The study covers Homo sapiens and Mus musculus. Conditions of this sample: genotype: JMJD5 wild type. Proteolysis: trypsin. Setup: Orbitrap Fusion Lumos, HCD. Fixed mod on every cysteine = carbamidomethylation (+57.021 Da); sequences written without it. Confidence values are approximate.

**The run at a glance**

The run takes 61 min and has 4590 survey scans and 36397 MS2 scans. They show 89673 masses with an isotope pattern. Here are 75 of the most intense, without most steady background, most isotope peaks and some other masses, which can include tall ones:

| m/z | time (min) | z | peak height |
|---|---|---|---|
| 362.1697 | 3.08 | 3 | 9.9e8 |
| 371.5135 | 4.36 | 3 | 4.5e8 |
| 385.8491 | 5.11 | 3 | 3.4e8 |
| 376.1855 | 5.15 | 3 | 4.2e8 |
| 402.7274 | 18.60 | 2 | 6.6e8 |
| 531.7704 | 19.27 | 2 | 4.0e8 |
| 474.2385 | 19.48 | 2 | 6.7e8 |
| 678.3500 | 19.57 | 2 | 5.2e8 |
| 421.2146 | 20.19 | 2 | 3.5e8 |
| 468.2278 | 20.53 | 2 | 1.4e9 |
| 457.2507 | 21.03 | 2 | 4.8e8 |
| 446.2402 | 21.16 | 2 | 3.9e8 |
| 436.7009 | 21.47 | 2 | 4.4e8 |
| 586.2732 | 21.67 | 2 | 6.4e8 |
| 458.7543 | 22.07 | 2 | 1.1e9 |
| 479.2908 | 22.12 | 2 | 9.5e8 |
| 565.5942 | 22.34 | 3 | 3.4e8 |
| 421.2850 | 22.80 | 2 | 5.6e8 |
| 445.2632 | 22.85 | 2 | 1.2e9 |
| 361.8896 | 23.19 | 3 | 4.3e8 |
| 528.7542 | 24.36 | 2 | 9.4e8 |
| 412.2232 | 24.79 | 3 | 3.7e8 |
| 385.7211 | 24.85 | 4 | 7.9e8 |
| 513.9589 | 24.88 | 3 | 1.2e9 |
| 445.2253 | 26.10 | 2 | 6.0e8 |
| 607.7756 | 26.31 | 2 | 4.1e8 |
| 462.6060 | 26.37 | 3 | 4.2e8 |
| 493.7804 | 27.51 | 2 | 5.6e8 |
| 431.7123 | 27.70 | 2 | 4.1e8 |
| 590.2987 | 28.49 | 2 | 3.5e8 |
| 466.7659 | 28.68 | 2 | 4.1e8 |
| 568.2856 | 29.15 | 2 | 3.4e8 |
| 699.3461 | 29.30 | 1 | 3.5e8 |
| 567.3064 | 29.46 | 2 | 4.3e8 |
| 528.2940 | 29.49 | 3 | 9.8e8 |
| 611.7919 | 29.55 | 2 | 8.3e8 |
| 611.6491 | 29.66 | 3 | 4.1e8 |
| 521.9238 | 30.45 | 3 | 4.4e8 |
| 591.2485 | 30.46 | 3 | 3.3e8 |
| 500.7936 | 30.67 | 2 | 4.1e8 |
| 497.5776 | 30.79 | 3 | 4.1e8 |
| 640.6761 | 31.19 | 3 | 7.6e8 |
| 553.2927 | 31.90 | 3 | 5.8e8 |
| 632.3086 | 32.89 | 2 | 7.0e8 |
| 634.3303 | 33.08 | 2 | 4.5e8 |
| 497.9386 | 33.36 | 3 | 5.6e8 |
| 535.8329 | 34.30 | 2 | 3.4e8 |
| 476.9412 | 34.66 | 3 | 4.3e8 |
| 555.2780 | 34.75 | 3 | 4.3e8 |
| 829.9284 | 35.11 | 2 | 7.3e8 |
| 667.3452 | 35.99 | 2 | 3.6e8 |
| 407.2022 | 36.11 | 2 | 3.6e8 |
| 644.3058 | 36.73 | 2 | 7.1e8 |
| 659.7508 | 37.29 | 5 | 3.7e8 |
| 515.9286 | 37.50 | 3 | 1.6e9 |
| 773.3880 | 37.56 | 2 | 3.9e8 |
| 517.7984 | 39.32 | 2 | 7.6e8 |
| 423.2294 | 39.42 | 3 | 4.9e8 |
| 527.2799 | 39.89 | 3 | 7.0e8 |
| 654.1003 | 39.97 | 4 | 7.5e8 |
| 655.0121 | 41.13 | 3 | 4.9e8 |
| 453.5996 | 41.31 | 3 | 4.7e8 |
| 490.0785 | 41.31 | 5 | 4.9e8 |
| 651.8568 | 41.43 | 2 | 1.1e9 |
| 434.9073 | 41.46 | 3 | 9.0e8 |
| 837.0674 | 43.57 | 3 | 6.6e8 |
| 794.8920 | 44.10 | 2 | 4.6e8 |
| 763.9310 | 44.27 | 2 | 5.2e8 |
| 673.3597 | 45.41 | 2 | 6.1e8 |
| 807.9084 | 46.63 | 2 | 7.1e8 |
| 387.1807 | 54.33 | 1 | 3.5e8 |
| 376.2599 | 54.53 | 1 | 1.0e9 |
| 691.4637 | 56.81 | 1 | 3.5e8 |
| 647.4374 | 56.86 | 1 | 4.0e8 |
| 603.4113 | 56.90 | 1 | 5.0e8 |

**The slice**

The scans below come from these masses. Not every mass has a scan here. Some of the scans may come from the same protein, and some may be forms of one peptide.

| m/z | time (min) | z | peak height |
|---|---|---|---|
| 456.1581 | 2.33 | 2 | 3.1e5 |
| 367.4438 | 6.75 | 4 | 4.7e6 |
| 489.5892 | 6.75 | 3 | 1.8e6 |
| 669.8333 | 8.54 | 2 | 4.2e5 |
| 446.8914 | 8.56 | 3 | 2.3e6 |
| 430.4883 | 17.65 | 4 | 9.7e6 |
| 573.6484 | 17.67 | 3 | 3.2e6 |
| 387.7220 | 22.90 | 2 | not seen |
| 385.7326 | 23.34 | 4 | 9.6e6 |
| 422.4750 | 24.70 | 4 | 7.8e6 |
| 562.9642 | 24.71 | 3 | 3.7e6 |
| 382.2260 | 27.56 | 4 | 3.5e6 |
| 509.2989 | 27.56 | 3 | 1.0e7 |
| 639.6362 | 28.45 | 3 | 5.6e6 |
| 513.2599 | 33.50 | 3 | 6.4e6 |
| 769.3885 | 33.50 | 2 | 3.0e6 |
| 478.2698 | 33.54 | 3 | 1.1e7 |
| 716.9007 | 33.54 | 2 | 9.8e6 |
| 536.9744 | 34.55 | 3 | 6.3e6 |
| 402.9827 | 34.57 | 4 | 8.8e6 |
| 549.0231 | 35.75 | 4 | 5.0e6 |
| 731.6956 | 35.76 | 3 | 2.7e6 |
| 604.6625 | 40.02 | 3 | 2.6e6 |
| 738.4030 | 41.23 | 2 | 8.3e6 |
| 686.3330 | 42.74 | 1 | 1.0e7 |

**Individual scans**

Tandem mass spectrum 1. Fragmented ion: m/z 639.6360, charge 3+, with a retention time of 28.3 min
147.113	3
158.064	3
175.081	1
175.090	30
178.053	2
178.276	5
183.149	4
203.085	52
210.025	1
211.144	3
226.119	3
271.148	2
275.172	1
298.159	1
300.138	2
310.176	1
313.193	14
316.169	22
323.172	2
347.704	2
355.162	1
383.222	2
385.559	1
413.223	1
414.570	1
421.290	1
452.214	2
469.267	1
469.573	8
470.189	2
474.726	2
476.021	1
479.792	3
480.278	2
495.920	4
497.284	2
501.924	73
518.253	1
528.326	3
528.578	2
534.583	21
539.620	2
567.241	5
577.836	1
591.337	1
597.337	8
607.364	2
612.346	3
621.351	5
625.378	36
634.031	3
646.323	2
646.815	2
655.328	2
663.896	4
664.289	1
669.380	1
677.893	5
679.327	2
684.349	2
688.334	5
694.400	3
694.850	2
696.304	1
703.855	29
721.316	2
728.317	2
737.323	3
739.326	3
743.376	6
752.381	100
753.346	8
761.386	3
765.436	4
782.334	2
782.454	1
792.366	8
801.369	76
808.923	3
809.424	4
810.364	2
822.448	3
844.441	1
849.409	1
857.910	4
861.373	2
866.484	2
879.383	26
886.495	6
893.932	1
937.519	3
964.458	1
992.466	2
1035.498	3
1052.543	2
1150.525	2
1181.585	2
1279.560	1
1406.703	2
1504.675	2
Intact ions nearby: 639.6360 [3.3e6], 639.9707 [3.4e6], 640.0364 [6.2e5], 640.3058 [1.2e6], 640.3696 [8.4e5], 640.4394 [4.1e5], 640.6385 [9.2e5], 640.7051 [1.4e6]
Sequences that fit: none found

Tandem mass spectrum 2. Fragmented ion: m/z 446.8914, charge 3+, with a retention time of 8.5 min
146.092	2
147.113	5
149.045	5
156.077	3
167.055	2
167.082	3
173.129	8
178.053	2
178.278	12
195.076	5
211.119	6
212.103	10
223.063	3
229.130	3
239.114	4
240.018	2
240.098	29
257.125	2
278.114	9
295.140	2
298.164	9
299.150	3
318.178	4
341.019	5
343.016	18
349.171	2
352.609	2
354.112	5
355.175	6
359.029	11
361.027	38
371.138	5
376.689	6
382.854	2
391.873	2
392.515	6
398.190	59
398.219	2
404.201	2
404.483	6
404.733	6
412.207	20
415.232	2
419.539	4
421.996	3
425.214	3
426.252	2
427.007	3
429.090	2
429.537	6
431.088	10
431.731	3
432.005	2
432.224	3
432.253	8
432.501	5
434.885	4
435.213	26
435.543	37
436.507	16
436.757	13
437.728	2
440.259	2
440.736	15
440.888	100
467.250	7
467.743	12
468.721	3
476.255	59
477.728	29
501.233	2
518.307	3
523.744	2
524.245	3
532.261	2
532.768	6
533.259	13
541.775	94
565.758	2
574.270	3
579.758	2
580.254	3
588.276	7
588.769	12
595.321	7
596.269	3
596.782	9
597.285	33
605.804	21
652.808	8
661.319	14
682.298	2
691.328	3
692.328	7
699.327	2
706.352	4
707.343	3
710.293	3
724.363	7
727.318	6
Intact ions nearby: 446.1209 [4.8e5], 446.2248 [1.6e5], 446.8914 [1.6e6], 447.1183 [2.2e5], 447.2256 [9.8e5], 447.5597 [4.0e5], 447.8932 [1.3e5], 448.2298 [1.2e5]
Sequences that fit:
  QQMAREYREK [99%]
Protein: 14-3-3 protein zeta/delta (YWHAZ, P63104)
Fragment annotation: 147.113 -> y1+, 229.130 -> a2+, 239.114 -> b2-H2O+, 240.098 -> b2-NH3+, 257.125 -> b2+, 298.164 -> y4++, 299.150 -> b5-H2O++, 371.138 -> b3-NH3+, 415.232 -> y3-NH3+, 431.731 -> y6-H2O++, 432.224 -> y6-NH3++, 432.253 -> y3+, 440.736 -> y6++, 440.888 -> parent-H2O+++, 467.250 -> y7-H2O++, 467.743 -> y7-NH3++, 476.255 -> y7++, 523.744 -> b8-NH3++, 532.261 -> b8++, 532.768 -> y8-H2O++, 533.259 -> y8-NH3++, 541.775 -> y8++, 595.321 -> y4+, 596.782 -> b9++, 605.804 -> y9++, 706.352 -> y5-H2O+, 707.343 -> y5-NH3+, 724.363 -> y5+, 727.318 -> b6-NH3+

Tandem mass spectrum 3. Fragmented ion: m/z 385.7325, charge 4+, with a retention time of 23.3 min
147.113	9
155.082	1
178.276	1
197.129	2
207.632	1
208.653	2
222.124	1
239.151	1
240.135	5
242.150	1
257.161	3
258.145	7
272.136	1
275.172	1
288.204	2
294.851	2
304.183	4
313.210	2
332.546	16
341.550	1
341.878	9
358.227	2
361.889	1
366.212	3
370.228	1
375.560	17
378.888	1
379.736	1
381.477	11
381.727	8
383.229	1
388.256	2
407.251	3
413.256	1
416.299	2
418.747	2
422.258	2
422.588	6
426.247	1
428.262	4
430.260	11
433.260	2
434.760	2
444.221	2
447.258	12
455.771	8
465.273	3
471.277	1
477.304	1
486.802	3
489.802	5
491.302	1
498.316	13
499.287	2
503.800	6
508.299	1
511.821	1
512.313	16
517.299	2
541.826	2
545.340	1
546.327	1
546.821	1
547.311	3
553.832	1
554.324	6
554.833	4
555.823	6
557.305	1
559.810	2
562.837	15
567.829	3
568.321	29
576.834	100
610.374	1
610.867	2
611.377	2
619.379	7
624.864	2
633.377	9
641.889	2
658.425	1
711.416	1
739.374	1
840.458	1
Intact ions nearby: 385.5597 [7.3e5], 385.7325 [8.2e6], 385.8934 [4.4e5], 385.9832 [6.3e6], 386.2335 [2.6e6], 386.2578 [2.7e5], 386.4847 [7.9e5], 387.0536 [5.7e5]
Sequences that fit:
  RRELRAAGIEIQK [99%]
Protein: Cell division cycle 5-like protein (CDC5L, Q99459)
Fragment annotation: 147.113 -> y1+, 242.150 -> int. IQ, 257.161 -> y2-H2O+, 258.145 -> y2-NH3+, 275.172 -> y2+, 304.183 -> b8+++, 313.210 -> b2+, 341.878 -> b9+++, 381.477 -> parent-NH3++++, 381.727 -> parent-NH3++++ M+1, 383.229 -> b6-NH3++, 388.256 -> y3+, 418.747 -> b7-NH3++, 422.588 -> b11+++, 447.258 -> b8-NH3++, 455.771 -> b8++, 465.273 -> b12+++, 499.287 -> y4-H2O+, 503.800 -> b9-NH3++, 512.313 -> b9++, 517.299 -> y4+, 567.829 -> b10-H2O++, 568.321 -> b10-NH3++, 576.834 -> b10++, 624.864 -> b11-NH3++, 633.377 -> b11++

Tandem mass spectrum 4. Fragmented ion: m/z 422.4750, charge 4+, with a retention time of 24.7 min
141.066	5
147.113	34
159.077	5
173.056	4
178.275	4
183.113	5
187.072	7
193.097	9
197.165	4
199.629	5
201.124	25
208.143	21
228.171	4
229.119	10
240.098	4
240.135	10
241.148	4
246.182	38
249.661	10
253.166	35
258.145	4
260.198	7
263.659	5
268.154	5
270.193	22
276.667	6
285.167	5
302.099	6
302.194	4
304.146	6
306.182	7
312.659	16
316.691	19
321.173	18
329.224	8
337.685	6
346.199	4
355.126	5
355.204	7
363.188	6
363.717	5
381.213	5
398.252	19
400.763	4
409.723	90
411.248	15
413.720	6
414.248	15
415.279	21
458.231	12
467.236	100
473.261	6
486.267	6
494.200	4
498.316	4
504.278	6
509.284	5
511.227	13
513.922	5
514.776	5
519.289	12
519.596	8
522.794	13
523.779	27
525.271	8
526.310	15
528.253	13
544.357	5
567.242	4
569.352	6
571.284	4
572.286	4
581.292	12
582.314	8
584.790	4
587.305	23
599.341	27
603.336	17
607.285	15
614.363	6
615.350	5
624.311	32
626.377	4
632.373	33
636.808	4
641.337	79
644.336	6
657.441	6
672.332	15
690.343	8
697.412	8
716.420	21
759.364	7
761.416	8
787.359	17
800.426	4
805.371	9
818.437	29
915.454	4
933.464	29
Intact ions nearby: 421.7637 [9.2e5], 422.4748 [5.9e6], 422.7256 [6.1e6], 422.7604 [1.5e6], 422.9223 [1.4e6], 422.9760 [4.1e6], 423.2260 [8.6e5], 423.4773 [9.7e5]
Sequences that fit:
  LRQQDLDGELRSEK [99%]
Protein: Cell division cycle 5-like protein (CDC5L, Q99459)
Fragment annotation: 147.113 -> y1+, 159.077 -> int. GE-CO, 173.056 -> int. DG, 187.072 -> int. GE, 199.629 -> b3++, 201.124 -> int. DL-CO, 229.119 -> int. DL, 253.166 -> b2-NH3+, 258.145 -> y2-H2O+, 263.659 -> b4++, 270.193 -> b2+, 285.167 -> int. RQ, 302.099 -> int. DGE, 312.659 -> b5-NH3++, 316.691 -> y5++, 321.173 -> b5++, 363.188 -> y3+, 381.213 -> y6++, 398.252 -> b3+, 409.723 -> y7++, 458.231 -> y8-H2O++, 467.236 -> y8++, 486.267 -> int. ELRS, 498.316 -> a4+, 509.284 -> b4-NH3+, 514.776 -> y9-H2O++, 519.289 -> y4+, 523.779 -> y9++, 525.271 -> y13+++, 526.310 -> b4+, 528.253 -> int. RQQD, 572.286 -> y10-H2O++, 581.292 -> y10++, 614.363 -> y5-H2O+, 615.350 -> y5-NH3+, 624.311 -> b5-NH3+, 632.373 -> y5+, 636.808 -> y11-NH3++, 641.337 -> b5+, 761.416 -> y6+, 800.426 -> y7-H2O+, 818.437 -> y7+, 915.454 -> y8-H2O+, 933.464 -> y8+

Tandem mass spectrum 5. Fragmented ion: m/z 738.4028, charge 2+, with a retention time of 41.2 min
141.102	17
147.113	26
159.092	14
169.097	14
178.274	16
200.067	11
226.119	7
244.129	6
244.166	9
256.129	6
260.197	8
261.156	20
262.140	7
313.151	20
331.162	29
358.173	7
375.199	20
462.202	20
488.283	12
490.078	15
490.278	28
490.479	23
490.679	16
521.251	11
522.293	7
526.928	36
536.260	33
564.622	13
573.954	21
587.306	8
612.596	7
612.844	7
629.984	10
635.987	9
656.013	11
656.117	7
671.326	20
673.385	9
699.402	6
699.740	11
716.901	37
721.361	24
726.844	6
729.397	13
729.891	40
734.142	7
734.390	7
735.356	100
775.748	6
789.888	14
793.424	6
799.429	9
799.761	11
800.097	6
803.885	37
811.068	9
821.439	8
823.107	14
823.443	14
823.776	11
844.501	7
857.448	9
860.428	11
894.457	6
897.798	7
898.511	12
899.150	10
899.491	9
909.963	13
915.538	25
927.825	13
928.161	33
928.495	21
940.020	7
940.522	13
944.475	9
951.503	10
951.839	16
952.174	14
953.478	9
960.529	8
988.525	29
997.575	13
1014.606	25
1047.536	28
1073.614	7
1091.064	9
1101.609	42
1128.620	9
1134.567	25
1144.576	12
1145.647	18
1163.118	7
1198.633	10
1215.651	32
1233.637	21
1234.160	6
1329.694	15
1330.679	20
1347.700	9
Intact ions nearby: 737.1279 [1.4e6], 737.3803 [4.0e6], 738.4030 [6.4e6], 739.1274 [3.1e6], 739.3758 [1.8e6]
Sequences that fit:
  [+43.0058]-SSLMVARSILNNK [90%]
Protein: A-kinase anchor protein 8-like (AKAP8L, Q9ULX6)
Fragment annotation: 147.113 -> y1+, 200.067 -> b2-H2O+, 244.129 -> y2-NH3+, 261.156 -> y2+, 313.151 -> b3-H2O+, 331.162 -> b3+, 358.173 -> y3-NH3+, 375.199 -> y3+, 462.202 -> b4+, 488.283 -> y4+, 673.385 -> y12++, 729.397 -> parent-H2O++, 729.891 -> parent-NH3++, 844.501 -> y7+, 898.511 -> y8-NH3+, 915.538 -> y8+, 960.529 -> a9+, 988.525 -> b9+, 997.575 -> y9-NH3+, 1014.606 -> y9+, 1073.614 -> a10+, 1101.609 -> b10+, 1128.620 -> y10-NH3+, 1145.647 -> y10+, 1198.633 -> b11-NH3+, 1215.651 -> b11+, 1329.694 -> b12+

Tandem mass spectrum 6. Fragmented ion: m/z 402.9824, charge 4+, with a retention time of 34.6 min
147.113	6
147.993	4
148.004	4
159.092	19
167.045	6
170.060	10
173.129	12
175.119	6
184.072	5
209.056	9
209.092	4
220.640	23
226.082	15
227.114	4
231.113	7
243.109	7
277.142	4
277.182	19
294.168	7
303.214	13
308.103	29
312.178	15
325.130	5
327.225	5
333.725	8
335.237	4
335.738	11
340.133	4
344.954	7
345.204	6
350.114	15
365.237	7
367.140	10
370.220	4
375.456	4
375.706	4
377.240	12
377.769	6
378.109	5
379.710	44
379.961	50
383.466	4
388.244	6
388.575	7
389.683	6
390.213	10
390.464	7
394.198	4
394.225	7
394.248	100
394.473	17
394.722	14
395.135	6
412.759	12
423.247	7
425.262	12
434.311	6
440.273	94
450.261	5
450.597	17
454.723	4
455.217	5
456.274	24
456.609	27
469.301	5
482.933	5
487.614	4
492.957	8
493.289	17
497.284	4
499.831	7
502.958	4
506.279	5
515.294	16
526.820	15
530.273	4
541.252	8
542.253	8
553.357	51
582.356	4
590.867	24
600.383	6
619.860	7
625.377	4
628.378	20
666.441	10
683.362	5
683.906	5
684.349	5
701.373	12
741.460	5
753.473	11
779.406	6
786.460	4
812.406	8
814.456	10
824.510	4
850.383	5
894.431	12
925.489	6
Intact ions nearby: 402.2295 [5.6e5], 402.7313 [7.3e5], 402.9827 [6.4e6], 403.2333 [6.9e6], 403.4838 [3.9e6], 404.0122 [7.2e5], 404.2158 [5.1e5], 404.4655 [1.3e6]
Sequences that fit:
  NQWSRIASLLHRK [99%]
Protein: Cell division cycle 5-like protein (CDC5L, Q99459)
Fragment annotation: 147.113 -> y1+, 159.092 -> imm(W), 220.640 -> y3++, 226.082 -> b2-NH3+, 243.109 -> b2+, 277.182 -> y4++, 294.168 -> int. HR, 303.214 -> y2+, 333.725 -> y5++, 365.237 -> y9+++, 377.240 -> y6++, 394.248 -> y10+++, 412.759 -> y7++, 423.247 -> y3-NH3+, 440.273 -> y3+, 456.274 -> y11+++, 456.609 -> y11+++ M+1, 469.301 -> y8++, 553.357 -> y4+, 582.356 -> y10-NH3++, 590.867 -> y10++, 666.441 -> y5+, 683.906 -> y11++, 753.473 -> y6+, 824.510 -> y7+

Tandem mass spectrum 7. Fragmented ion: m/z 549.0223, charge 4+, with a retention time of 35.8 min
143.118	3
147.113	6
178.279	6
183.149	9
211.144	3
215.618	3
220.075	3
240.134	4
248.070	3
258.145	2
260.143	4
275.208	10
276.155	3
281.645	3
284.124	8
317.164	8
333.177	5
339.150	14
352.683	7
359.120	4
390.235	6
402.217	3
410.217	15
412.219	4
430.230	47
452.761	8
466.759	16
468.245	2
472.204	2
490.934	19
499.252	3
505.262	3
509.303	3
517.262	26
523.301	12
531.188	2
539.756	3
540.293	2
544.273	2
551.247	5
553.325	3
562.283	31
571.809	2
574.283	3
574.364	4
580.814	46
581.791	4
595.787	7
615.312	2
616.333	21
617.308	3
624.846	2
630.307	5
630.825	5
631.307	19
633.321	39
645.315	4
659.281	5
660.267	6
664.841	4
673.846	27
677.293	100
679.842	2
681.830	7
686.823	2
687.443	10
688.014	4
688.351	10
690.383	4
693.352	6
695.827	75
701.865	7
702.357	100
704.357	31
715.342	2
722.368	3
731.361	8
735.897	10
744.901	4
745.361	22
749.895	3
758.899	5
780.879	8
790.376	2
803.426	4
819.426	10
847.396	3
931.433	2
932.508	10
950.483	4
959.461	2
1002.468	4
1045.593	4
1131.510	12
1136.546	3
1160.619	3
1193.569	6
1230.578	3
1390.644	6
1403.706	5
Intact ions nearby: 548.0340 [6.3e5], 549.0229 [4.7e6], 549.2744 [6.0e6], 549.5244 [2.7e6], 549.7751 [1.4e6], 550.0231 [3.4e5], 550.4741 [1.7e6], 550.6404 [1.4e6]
Sequences that fit:
  MKGDYYRYLAEVAAGDDKK [99%]
Protein: 14-3-3 protein zeta/delta (YWHAZ, P63104)
Fragment annotation: 147.113 -> y1+, 260.143 -> b2+, 275.208 -> y2+, 281.645 -> y5++, 317.164 -> b3+, 352.683 -> y7++, 359.120 -> int. AGDD, 390.235 -> y3+, 402.217 -> y8++, 505.262 -> y4+, 544.273 -> y5-H2O+, 562.283 -> y5+, 595.787 -> b9++, 615.312 -> y6-H2O+, 631.307 -> b10++, 633.321 -> y6+, 645.315 -> y17+++, 686.823 -> b11-H2O++, 688.014 -> y18+++, 695.827 -> b11++, 704.357 -> y7+, 745.361 -> b12++, 780.879 -> b13++, 803.426 -> y8+, 1390.644 -> b11+
Probable co-eluting peptide: PIWRHEILDADGICSPGEK, charge 4, m/z 549.02; its peaks: 211.144 -> b2+, 276.155 -> y2+, 333.177 -> y3+, 430.230 -> y4+, 517.262 -> y5+, 553.325 -> b4+, 677.293 -> y6+, 690.383 -> b5+, 790.376 -> y7+, 819.426 -> b6+, 847.396 -> y8+, 932.508 -> b7+, 1045.593 -> b8+, 1160.619 -> b9+, 1403.706 -> b12+

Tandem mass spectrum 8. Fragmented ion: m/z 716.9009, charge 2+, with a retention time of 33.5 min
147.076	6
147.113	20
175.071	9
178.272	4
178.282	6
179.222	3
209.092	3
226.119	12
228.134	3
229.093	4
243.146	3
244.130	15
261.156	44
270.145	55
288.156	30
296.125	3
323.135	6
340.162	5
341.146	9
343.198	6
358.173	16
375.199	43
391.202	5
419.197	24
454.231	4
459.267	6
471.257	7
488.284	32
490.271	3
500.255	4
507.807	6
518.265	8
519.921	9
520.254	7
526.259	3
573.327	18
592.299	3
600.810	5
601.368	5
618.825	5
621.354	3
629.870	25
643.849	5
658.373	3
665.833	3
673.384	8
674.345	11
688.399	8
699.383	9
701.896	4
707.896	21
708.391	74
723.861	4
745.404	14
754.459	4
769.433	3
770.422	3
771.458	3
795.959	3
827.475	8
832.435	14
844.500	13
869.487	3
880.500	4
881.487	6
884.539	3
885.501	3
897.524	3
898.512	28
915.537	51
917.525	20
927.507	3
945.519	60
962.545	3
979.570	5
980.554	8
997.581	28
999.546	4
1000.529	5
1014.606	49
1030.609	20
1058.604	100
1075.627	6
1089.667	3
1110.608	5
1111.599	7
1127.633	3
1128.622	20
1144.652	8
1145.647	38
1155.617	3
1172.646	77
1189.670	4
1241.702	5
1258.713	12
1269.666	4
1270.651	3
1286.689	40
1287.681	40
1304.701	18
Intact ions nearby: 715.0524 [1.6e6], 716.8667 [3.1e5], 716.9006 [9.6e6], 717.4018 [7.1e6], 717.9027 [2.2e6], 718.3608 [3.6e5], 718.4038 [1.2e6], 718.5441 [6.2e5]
Relative to scan 5, this peptide measures about 43.00 Da lighter. The peaks in common include scan 5's y2+, y3+, y4+, y7+, y8+, y9+, y10+ and y12++. Shifted by that mass: scan 5's b3+ to 288.156, b4+ to 419.197, b9+ to 945.519, b10+ to 1058.604, b11+ to 1172.646.
Sequences that fit:
  SSLMVARSILNNK [99%]
Protein: A-kinase anchor protein 8-like (AKAP8L, Q9ULX6)
Fragment annotation: 147.076 -> a2+, 147.113 -> y1+, 175.071 -> b2+, 228.134 -> int. LN, 229.093 -> int. NN, 243.146 -> y2-H2O+, 244.130 -> y2-NH3+, 261.156 -> y2+, 270.145 -> b3-H2O+, 288.156 -> b3+, 358.173 -> y3-NH3+, 375.199 -> y3+, 391.202 -> a4+, 419.197 -> b4+, 471.257 -> y4-NH3+, 488.284 -> y4+, 490.271 -> a5+, 500.255 -> b5-H2O+, 507.807 -> y9++, 518.265 -> b5+, 573.327 -> y10++, 601.368 -> y5+, 621.354 -> y11-NH3++, 629.870 -> y11++, 643.849 -> b12++, 673.384 -> y12++, 688.399 -> y6+, 707.896 -> parent-H2O++, 708.391 -> parent-NH3++, 745.404 -> b7+, 827.475 -> y7-NH3+, 832.435 -> b8+, 844.500 -> y7+, 897.524 -> y8-H2O+, 898.512 -> y8-NH3+, 915.537 -> y8+, 917.525 -> a9+, 927.507 -> b9-H2O+, 945.519 -> b9+, 997.581 -> y9-NH3+, 1014.606 -> y9+, 1030.609 -> a10+, 1058.604 -> b10+, 1127.633 -> y10-H2O+, 1128.622 -> y10-NH3+, 1144.652 -> a11+, 1145.647 -> y10+, 1155.617 -> b11-NH3+, 1172.646 -> b11+, 1241.702 -> y11-NH3+, 1269.666 -> b12-NH3+, 1286.689 -> b12+, 1287.681 -> b12+ M+1

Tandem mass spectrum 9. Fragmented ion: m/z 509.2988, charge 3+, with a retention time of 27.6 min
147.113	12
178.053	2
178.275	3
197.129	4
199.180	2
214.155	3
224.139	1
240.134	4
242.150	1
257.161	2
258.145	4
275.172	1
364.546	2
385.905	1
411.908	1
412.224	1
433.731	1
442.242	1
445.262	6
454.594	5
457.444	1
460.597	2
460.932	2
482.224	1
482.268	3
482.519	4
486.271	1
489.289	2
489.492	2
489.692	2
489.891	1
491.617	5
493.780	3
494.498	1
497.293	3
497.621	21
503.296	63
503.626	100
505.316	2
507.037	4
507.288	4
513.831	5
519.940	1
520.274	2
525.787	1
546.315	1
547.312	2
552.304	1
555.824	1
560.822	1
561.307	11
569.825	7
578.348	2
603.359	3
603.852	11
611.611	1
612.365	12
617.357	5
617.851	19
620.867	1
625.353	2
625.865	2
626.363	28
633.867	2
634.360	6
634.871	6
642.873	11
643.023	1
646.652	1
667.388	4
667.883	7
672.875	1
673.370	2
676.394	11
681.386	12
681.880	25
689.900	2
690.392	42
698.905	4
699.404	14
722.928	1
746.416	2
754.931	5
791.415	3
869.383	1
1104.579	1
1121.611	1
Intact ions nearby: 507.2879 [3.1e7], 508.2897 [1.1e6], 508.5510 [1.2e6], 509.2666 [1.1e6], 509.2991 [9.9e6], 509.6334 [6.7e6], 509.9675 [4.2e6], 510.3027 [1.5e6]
Sequences that fit:
  QLEEARRLAALQK [99%]
Protein: Cell division cycle 5-like protein (CDC5L, Q99459)
Fragment annotation: 147.113 -> y1+, 214.155 -> a2+, 224.139 -> b2-H2O+, 242.150 -> b2+, 257.161 -> y2-H2O+, 258.145 -> y2-NH3+, 275.172 -> y2+, 385.905 -> y10+++, 433.731 -> b7-NH3++, 442.242 -> b7++, 482.224 -> b4-H2O+, 503.296 -> parent-H2O+++, 503.626 -> parent-NH3+++, 505.316 -> y9-NH3++, 513.831 -> y9++, 525.787 -> b9-NH3++, 561.307 -> b10-NH3++, 569.825 -> b10++, 578.348 -> y10++, 617.357 -> b11-H2O++, 617.851 -> b11-NH3++, 626.363 -> b11++, 633.867 -> y11-H2O++, 634.360 -> y11-NH3++, 642.873 -> y11++, 681.386 -> b12-H2O++, 681.880 -> b12-NH3++, 690.392 -> b12++, 1121.611 -> b10-NH3+

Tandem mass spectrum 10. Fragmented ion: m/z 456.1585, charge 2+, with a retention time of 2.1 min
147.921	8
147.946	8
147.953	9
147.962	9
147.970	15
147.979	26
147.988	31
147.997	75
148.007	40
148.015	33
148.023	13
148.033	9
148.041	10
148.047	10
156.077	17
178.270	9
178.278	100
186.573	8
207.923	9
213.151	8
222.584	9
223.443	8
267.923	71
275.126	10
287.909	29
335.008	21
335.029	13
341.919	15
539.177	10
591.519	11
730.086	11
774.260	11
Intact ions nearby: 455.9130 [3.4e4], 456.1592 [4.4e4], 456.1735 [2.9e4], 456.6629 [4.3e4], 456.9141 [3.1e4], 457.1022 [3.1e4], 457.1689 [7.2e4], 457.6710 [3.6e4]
Sequences that fit: unknown

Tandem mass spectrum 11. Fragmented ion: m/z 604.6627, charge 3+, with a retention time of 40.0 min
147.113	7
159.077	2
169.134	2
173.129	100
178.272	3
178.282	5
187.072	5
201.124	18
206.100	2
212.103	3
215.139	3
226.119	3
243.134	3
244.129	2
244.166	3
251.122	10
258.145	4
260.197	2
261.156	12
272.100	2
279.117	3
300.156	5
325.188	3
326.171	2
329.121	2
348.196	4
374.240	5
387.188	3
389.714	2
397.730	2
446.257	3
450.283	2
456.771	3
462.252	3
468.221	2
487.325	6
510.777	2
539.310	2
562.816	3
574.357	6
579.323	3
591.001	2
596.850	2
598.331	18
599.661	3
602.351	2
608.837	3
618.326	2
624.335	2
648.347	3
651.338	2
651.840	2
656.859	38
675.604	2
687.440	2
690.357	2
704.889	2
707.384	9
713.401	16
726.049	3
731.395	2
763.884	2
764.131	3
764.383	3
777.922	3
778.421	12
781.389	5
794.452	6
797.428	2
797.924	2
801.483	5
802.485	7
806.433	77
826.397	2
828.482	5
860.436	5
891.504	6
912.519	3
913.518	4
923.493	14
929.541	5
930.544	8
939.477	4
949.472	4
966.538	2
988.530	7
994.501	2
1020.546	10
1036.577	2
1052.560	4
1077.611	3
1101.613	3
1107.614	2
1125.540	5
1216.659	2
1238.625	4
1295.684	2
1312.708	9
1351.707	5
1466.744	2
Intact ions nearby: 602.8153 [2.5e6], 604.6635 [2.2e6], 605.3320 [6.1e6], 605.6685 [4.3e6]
Sequences that fit:
  SLGELPNLKEEDILNK [99%]
Protein: HAUS augmin-like complex subunit 6 (HAUS6, Q7Z4H7)
Fragment annotation: 147.113 -> y1+, 159.077 -> int. GE-CO, 173.129 -> a2+, 187.072 -> int. GE, 201.124 -> b2+, 212.103 -> int. PN, 215.139 -> int. EL-CO, 243.134 -> int. EL, 244.129 -> y2-NH3+, 244.166 -> y4++, 258.145 -> b3+, 261.156 -> y2+, 300.156 -> int. LGE, 325.188 -> int. LPN, 374.240 -> y3+, 387.188 -> b4+, 487.325 -> y4+, 602.351 -> y5+, 648.347 -> y11-NH3++, 656.859 -> y11++, 704.889 -> y12-NH3++, 713.401 -> y12++, 731.395 -> y6+, 777.922 -> y13++, 797.428 -> y14-H2O++, 797.924 -> y14-NH3++, 806.433 -> y14++, 860.436 -> y7+, 988.530 -> y8+, 1101.613 -> y9+, 1295.684 -> y11-NH3+, 1312.708 -> y11+

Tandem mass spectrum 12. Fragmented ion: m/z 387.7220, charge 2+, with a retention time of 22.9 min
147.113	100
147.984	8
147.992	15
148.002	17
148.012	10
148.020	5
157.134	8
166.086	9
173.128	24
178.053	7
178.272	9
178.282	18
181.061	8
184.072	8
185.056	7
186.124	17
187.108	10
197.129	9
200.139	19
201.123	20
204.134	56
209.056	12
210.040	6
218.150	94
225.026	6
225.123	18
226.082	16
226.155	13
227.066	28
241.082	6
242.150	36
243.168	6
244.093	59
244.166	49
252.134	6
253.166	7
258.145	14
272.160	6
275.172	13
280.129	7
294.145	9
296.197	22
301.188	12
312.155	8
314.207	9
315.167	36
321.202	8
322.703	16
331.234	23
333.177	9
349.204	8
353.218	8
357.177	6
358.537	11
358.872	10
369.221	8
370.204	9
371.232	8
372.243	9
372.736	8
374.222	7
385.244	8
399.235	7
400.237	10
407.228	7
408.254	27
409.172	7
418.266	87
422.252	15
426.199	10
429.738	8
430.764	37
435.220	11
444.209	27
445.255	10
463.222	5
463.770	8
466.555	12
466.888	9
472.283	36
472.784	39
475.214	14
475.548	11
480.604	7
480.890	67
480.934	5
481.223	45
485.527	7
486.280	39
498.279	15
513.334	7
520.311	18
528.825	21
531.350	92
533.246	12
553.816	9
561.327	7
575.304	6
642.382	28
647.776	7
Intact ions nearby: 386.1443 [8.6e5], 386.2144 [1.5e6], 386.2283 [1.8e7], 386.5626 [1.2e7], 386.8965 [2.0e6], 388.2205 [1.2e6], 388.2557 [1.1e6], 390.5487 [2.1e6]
Sequences that fit:
  DQLSIAK [95%]
Protein: Inositol polyphosphate 5-phosphatase K (INPP5K, Q9BT40)
Fragment annotation: 147.113 -> y1+, 200.139 -> y2-H2O+, 201.123 -> y2-NH3+, 218.150 -> y2+, 226.082 -> b2-H2O+, 227.066 -> b2-NH3+, 244.093 -> b2+, 272.160 -> int. SIA, 314.207 -> y3-NH3+, 321.202 -> y6-H2O++, 331.234 -> y3+, 357.177 -> b3+, 385.244 -> int. LSIA, 418.266 -> y4+, 426.199 -> b4-H2O+, 444.209 -> b4+, 531.350 -> y5+, 642.382 -> y6-NH3+

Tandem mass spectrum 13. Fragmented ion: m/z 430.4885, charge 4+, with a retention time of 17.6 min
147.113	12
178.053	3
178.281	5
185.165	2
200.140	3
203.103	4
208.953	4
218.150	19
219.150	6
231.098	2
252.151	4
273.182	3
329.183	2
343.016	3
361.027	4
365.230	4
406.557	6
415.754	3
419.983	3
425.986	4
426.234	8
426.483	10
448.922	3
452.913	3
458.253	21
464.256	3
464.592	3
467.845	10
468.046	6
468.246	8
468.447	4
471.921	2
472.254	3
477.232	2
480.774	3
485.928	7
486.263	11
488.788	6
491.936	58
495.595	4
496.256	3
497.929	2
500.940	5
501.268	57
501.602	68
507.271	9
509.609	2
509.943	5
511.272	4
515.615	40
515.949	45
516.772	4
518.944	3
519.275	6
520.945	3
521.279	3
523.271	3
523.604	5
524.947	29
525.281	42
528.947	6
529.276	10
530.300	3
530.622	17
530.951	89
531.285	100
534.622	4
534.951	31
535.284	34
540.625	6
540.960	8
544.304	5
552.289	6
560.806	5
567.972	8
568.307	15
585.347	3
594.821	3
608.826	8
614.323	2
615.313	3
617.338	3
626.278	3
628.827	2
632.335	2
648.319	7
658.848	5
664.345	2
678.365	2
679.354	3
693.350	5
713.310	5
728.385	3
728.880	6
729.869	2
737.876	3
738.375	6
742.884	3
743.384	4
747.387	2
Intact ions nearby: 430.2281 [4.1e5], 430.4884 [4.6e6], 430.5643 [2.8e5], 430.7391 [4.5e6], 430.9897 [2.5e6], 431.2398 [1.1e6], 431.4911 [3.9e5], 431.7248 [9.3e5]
Sequences that fit:
  VFRAVRETQEREAK [99%]
Protein: Coatomer subunit delta (ARCN1, P48444)
Fragment annotation: 147.113 -> y1+, 200.140 -> y2-H2O+, 218.150 -> y2+, 219.150 -> a2+, 252.151 -> y4++, 329.183 -> y3-H2O+, 365.230 -> b6++, 425.986 -> parent-H2O++++, 426.234 -> parent-NH3++++, 426.483 -> parent-NH3++++ M+1, 458.253 -> b11+++, 486.263 -> y4-NH3+, 501.268 -> b12+++, 501.602 -> b12+++ M+1, 524.947 -> b13+++, 525.281 -> b13+++ M+1, 540.625 -> y13+++, 540.960 -> y13+++ M+1, 544.304 -> b9++, 608.826 -> b10++, 614.323 -> y5-H2O+, 615.313 -> y5-NH3+, 632.335 -> y5+, 658.848 -> y11++, 678.365 -> b11-NH3++, 728.385 -> y12-NH3++, 742.884 -> b12-NH3++, 743.384 -> b12-NH3++ M+1

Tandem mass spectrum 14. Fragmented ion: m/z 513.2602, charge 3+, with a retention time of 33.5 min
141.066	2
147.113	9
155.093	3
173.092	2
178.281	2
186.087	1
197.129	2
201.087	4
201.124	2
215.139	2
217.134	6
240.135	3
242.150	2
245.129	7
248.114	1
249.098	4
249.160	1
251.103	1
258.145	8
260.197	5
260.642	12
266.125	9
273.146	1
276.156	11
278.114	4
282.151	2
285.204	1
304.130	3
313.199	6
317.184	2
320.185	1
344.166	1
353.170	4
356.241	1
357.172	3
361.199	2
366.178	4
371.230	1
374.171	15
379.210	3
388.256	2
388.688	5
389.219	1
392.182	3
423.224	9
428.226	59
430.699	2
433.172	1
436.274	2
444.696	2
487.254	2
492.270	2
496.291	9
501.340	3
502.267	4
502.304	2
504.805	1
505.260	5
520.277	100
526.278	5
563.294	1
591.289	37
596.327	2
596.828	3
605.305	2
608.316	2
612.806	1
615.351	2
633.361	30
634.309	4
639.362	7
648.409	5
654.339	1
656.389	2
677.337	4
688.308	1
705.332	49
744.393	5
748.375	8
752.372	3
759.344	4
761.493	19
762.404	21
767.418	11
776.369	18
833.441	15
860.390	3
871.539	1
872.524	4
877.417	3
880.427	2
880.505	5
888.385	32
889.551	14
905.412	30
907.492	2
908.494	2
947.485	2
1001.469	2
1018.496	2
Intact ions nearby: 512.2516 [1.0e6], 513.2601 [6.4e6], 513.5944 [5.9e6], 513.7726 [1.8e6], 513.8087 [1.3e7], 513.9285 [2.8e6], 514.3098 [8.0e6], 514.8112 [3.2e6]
Sequences that fit:
  RGVDYNAEIPFEK [99%]
Protein: Cell division cycle 5-like protein (CDC5L, Q99459)
Fragment annotation: 147.113 -> y1+, 173.092 -> int. AE-CO, 186.087 -> int. NA, 201.087 -> int. AE, 217.134 -> int. PF-CO, 245.129 -> int. PF, 258.145 -> y2-H2O+, 260.642 -> y4++, 276.156 -> y2+, 278.114 -> int. YN, 285.204 -> a3+, 313.199 -> b3+, 317.184 -> y5++, 344.166 -> b6-H2O++, 353.170 -> b6++, 374.171 -> int. PFE, 388.688 -> b7++, 423.224 -> y3+, 428.226 -> b4+, 444.696 -> b8-NH3++, 487.254 -> int. EIPF, 502.267 -> y4-H2O+, 520.277 -> y4+, 563.294 -> a5+, 591.289 -> b5+, 615.351 -> y5-H2O+, 633.361 -> y5+, 677.337 -> a6+, 688.308 -> b6-NH3+, 705.332 -> b6+, 744.393 -> y6-H2O+, 748.375 -> a7+, 759.344 -> b7-NH3+, 762.404 -> y6+, 776.369 -> b7+, 833.441 -> y7+, 877.417 -> a8+, 888.385 -> b8-NH3+, 905.412 -> b8+, 947.485 -> y8+, 1001.469 -> b9-NH3+, 1018.496 -> b9+
Probable co-eluting peptide: HQLFLQLK, charge 2, m/z 513.81; its peaks: 260.197 -> y2+, 266.125 -> b2+, 379.210 -> b3+, 388.256 -> y3+, 501.340 -> y4+, 526.278 -> b4+, 639.362 -> b5+, 648.409 -> y5+, 761.493 -> y6+, 767.418 -> b6+, 880.505 -> b7+, 889.551 -> y7+

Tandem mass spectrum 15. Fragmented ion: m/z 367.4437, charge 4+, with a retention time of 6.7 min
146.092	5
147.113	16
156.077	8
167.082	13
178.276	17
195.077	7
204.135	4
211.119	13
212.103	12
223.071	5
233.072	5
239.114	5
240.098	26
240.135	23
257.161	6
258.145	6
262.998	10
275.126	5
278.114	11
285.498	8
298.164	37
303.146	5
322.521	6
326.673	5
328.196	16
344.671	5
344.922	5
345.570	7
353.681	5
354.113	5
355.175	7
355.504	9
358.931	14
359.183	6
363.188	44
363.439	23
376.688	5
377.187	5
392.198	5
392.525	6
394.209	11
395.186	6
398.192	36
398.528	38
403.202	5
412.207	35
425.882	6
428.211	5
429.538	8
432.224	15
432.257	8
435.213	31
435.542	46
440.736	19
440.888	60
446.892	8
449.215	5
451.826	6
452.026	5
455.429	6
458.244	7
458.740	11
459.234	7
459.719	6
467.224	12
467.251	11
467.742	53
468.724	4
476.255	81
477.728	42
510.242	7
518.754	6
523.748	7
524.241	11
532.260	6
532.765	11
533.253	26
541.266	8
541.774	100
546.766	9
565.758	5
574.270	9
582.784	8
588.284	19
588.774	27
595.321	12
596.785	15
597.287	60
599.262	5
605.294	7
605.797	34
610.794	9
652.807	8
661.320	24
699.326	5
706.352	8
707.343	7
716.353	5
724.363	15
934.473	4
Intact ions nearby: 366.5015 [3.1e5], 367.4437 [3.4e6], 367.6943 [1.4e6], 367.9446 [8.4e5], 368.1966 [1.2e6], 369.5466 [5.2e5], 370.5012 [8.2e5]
Compared with scan 2, the neutral mass is about 128.09 Da heavier. Shared peaks include that scan's y1+, y3+, y4+, y4++, y5+, y6++, y7++ and y8++.
Sequences that fit:
  KQQMAREYREK [99%]
Protein: 14-3-3 protein zeta/delta (YWHAZ, P63104)
Fragment annotation: 147.113 -> y1+, 240.135 -> b2-NH3+, 257.161 -> b2+, 258.145 -> y2-H2O+, 298.164 -> y4++, 353.681 -> y5-H2O++, 363.188 -> parent-NH3++++, 363.439 -> parent-NH3++++ M+1, 428.211 -> b7-NH3++, 432.224 -> y6-NH3++, 432.257 -> y3+, 440.736 -> y6++, 440.888 -> b10+++, 446.892 -> y10+++, 449.215 -> int. REY, 467.251 -> y7-H2O++, 467.742 -> y7-NH3++, 476.255 -> y7++, 532.765 -> y8-H2O++, 541.774 -> y8++, 595.321 -> y4+, 597.287 -> y9-NH3++, 661.320 -> y10-NH3++, 706.352 -> y5-H2O+, 707.343 -> y5-NH3+, 724.363 -> y5+, 934.473 -> y7-NH3+

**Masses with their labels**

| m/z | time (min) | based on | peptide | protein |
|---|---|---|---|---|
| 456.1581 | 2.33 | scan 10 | not assigned | - |
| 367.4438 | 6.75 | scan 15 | KQQMAREYREK | YWHAZ |
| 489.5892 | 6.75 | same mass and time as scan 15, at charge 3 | KQQMAREYREK | YWHAZ |
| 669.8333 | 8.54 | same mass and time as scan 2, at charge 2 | QQMAREYREK | YWHAZ |
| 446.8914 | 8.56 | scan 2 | QQMAREYREK | YWHAZ |
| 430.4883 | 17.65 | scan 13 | VFRAVRETQEREAK | ARCN1 |
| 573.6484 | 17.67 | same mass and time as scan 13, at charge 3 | VFRAVRETQEREAK | ARCN1 |
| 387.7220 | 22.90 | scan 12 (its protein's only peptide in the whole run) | DQLSIAK | INPP5K (rests on one peptide) |
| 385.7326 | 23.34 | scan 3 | RRELRAAGIEIQK | CDC5L |
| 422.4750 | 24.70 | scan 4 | LRQQDLDGELRSEK | CDC5L |
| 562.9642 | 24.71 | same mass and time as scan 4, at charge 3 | LRQQDLDGELRSEK | CDC5L |
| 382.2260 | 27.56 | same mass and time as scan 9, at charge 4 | QLEEARRLAALQK | CDC5L |
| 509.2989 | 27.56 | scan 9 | QLEEARRLAALQK | CDC5L |
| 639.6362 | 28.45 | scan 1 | not assigned | - |
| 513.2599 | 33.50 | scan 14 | RGVDYNAEIPFEK | CDC5L |
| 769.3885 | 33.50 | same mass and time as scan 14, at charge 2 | RGVDYNAEIPFEK | CDC5L |
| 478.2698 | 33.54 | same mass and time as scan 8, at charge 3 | SSLMVARSILNNK | AKAP8L |
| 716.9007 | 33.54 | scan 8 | SSLMVARSILNNK | AKAP8L |
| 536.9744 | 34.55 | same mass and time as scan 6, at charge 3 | NQWSRIASLLHRK | CDC5L |
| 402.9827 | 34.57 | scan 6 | NQWSRIASLLHRK | CDC5L |
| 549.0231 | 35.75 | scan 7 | MKGDYYRYLAEVAAGDDKK | YWHAZ |
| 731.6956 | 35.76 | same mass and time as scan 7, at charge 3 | MKGDYYRYLAEVAAGDDKK | YWHAZ |
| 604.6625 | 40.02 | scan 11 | SLGELPNLKEEDILNK | HAUS6 |
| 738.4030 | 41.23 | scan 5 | [+43.0058]-SSLMVARSILNNK | AKAP8L |
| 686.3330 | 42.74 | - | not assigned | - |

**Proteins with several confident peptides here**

- Scans 2, 7 and 15: 3 peptides of 14-3-3 protein zeta/delta (YWHAZ, P63104). These scans cover residues 75-85 and 121-139 of its 245 residues.
- Scans 3, 4, 6, 9 and 14: 5 peptides of Cell division cycle 5-like protein (CDC5L, Q99459). These scans cover residues 29-41, 175-200, 206-218 and 242-255 of its 802 residues.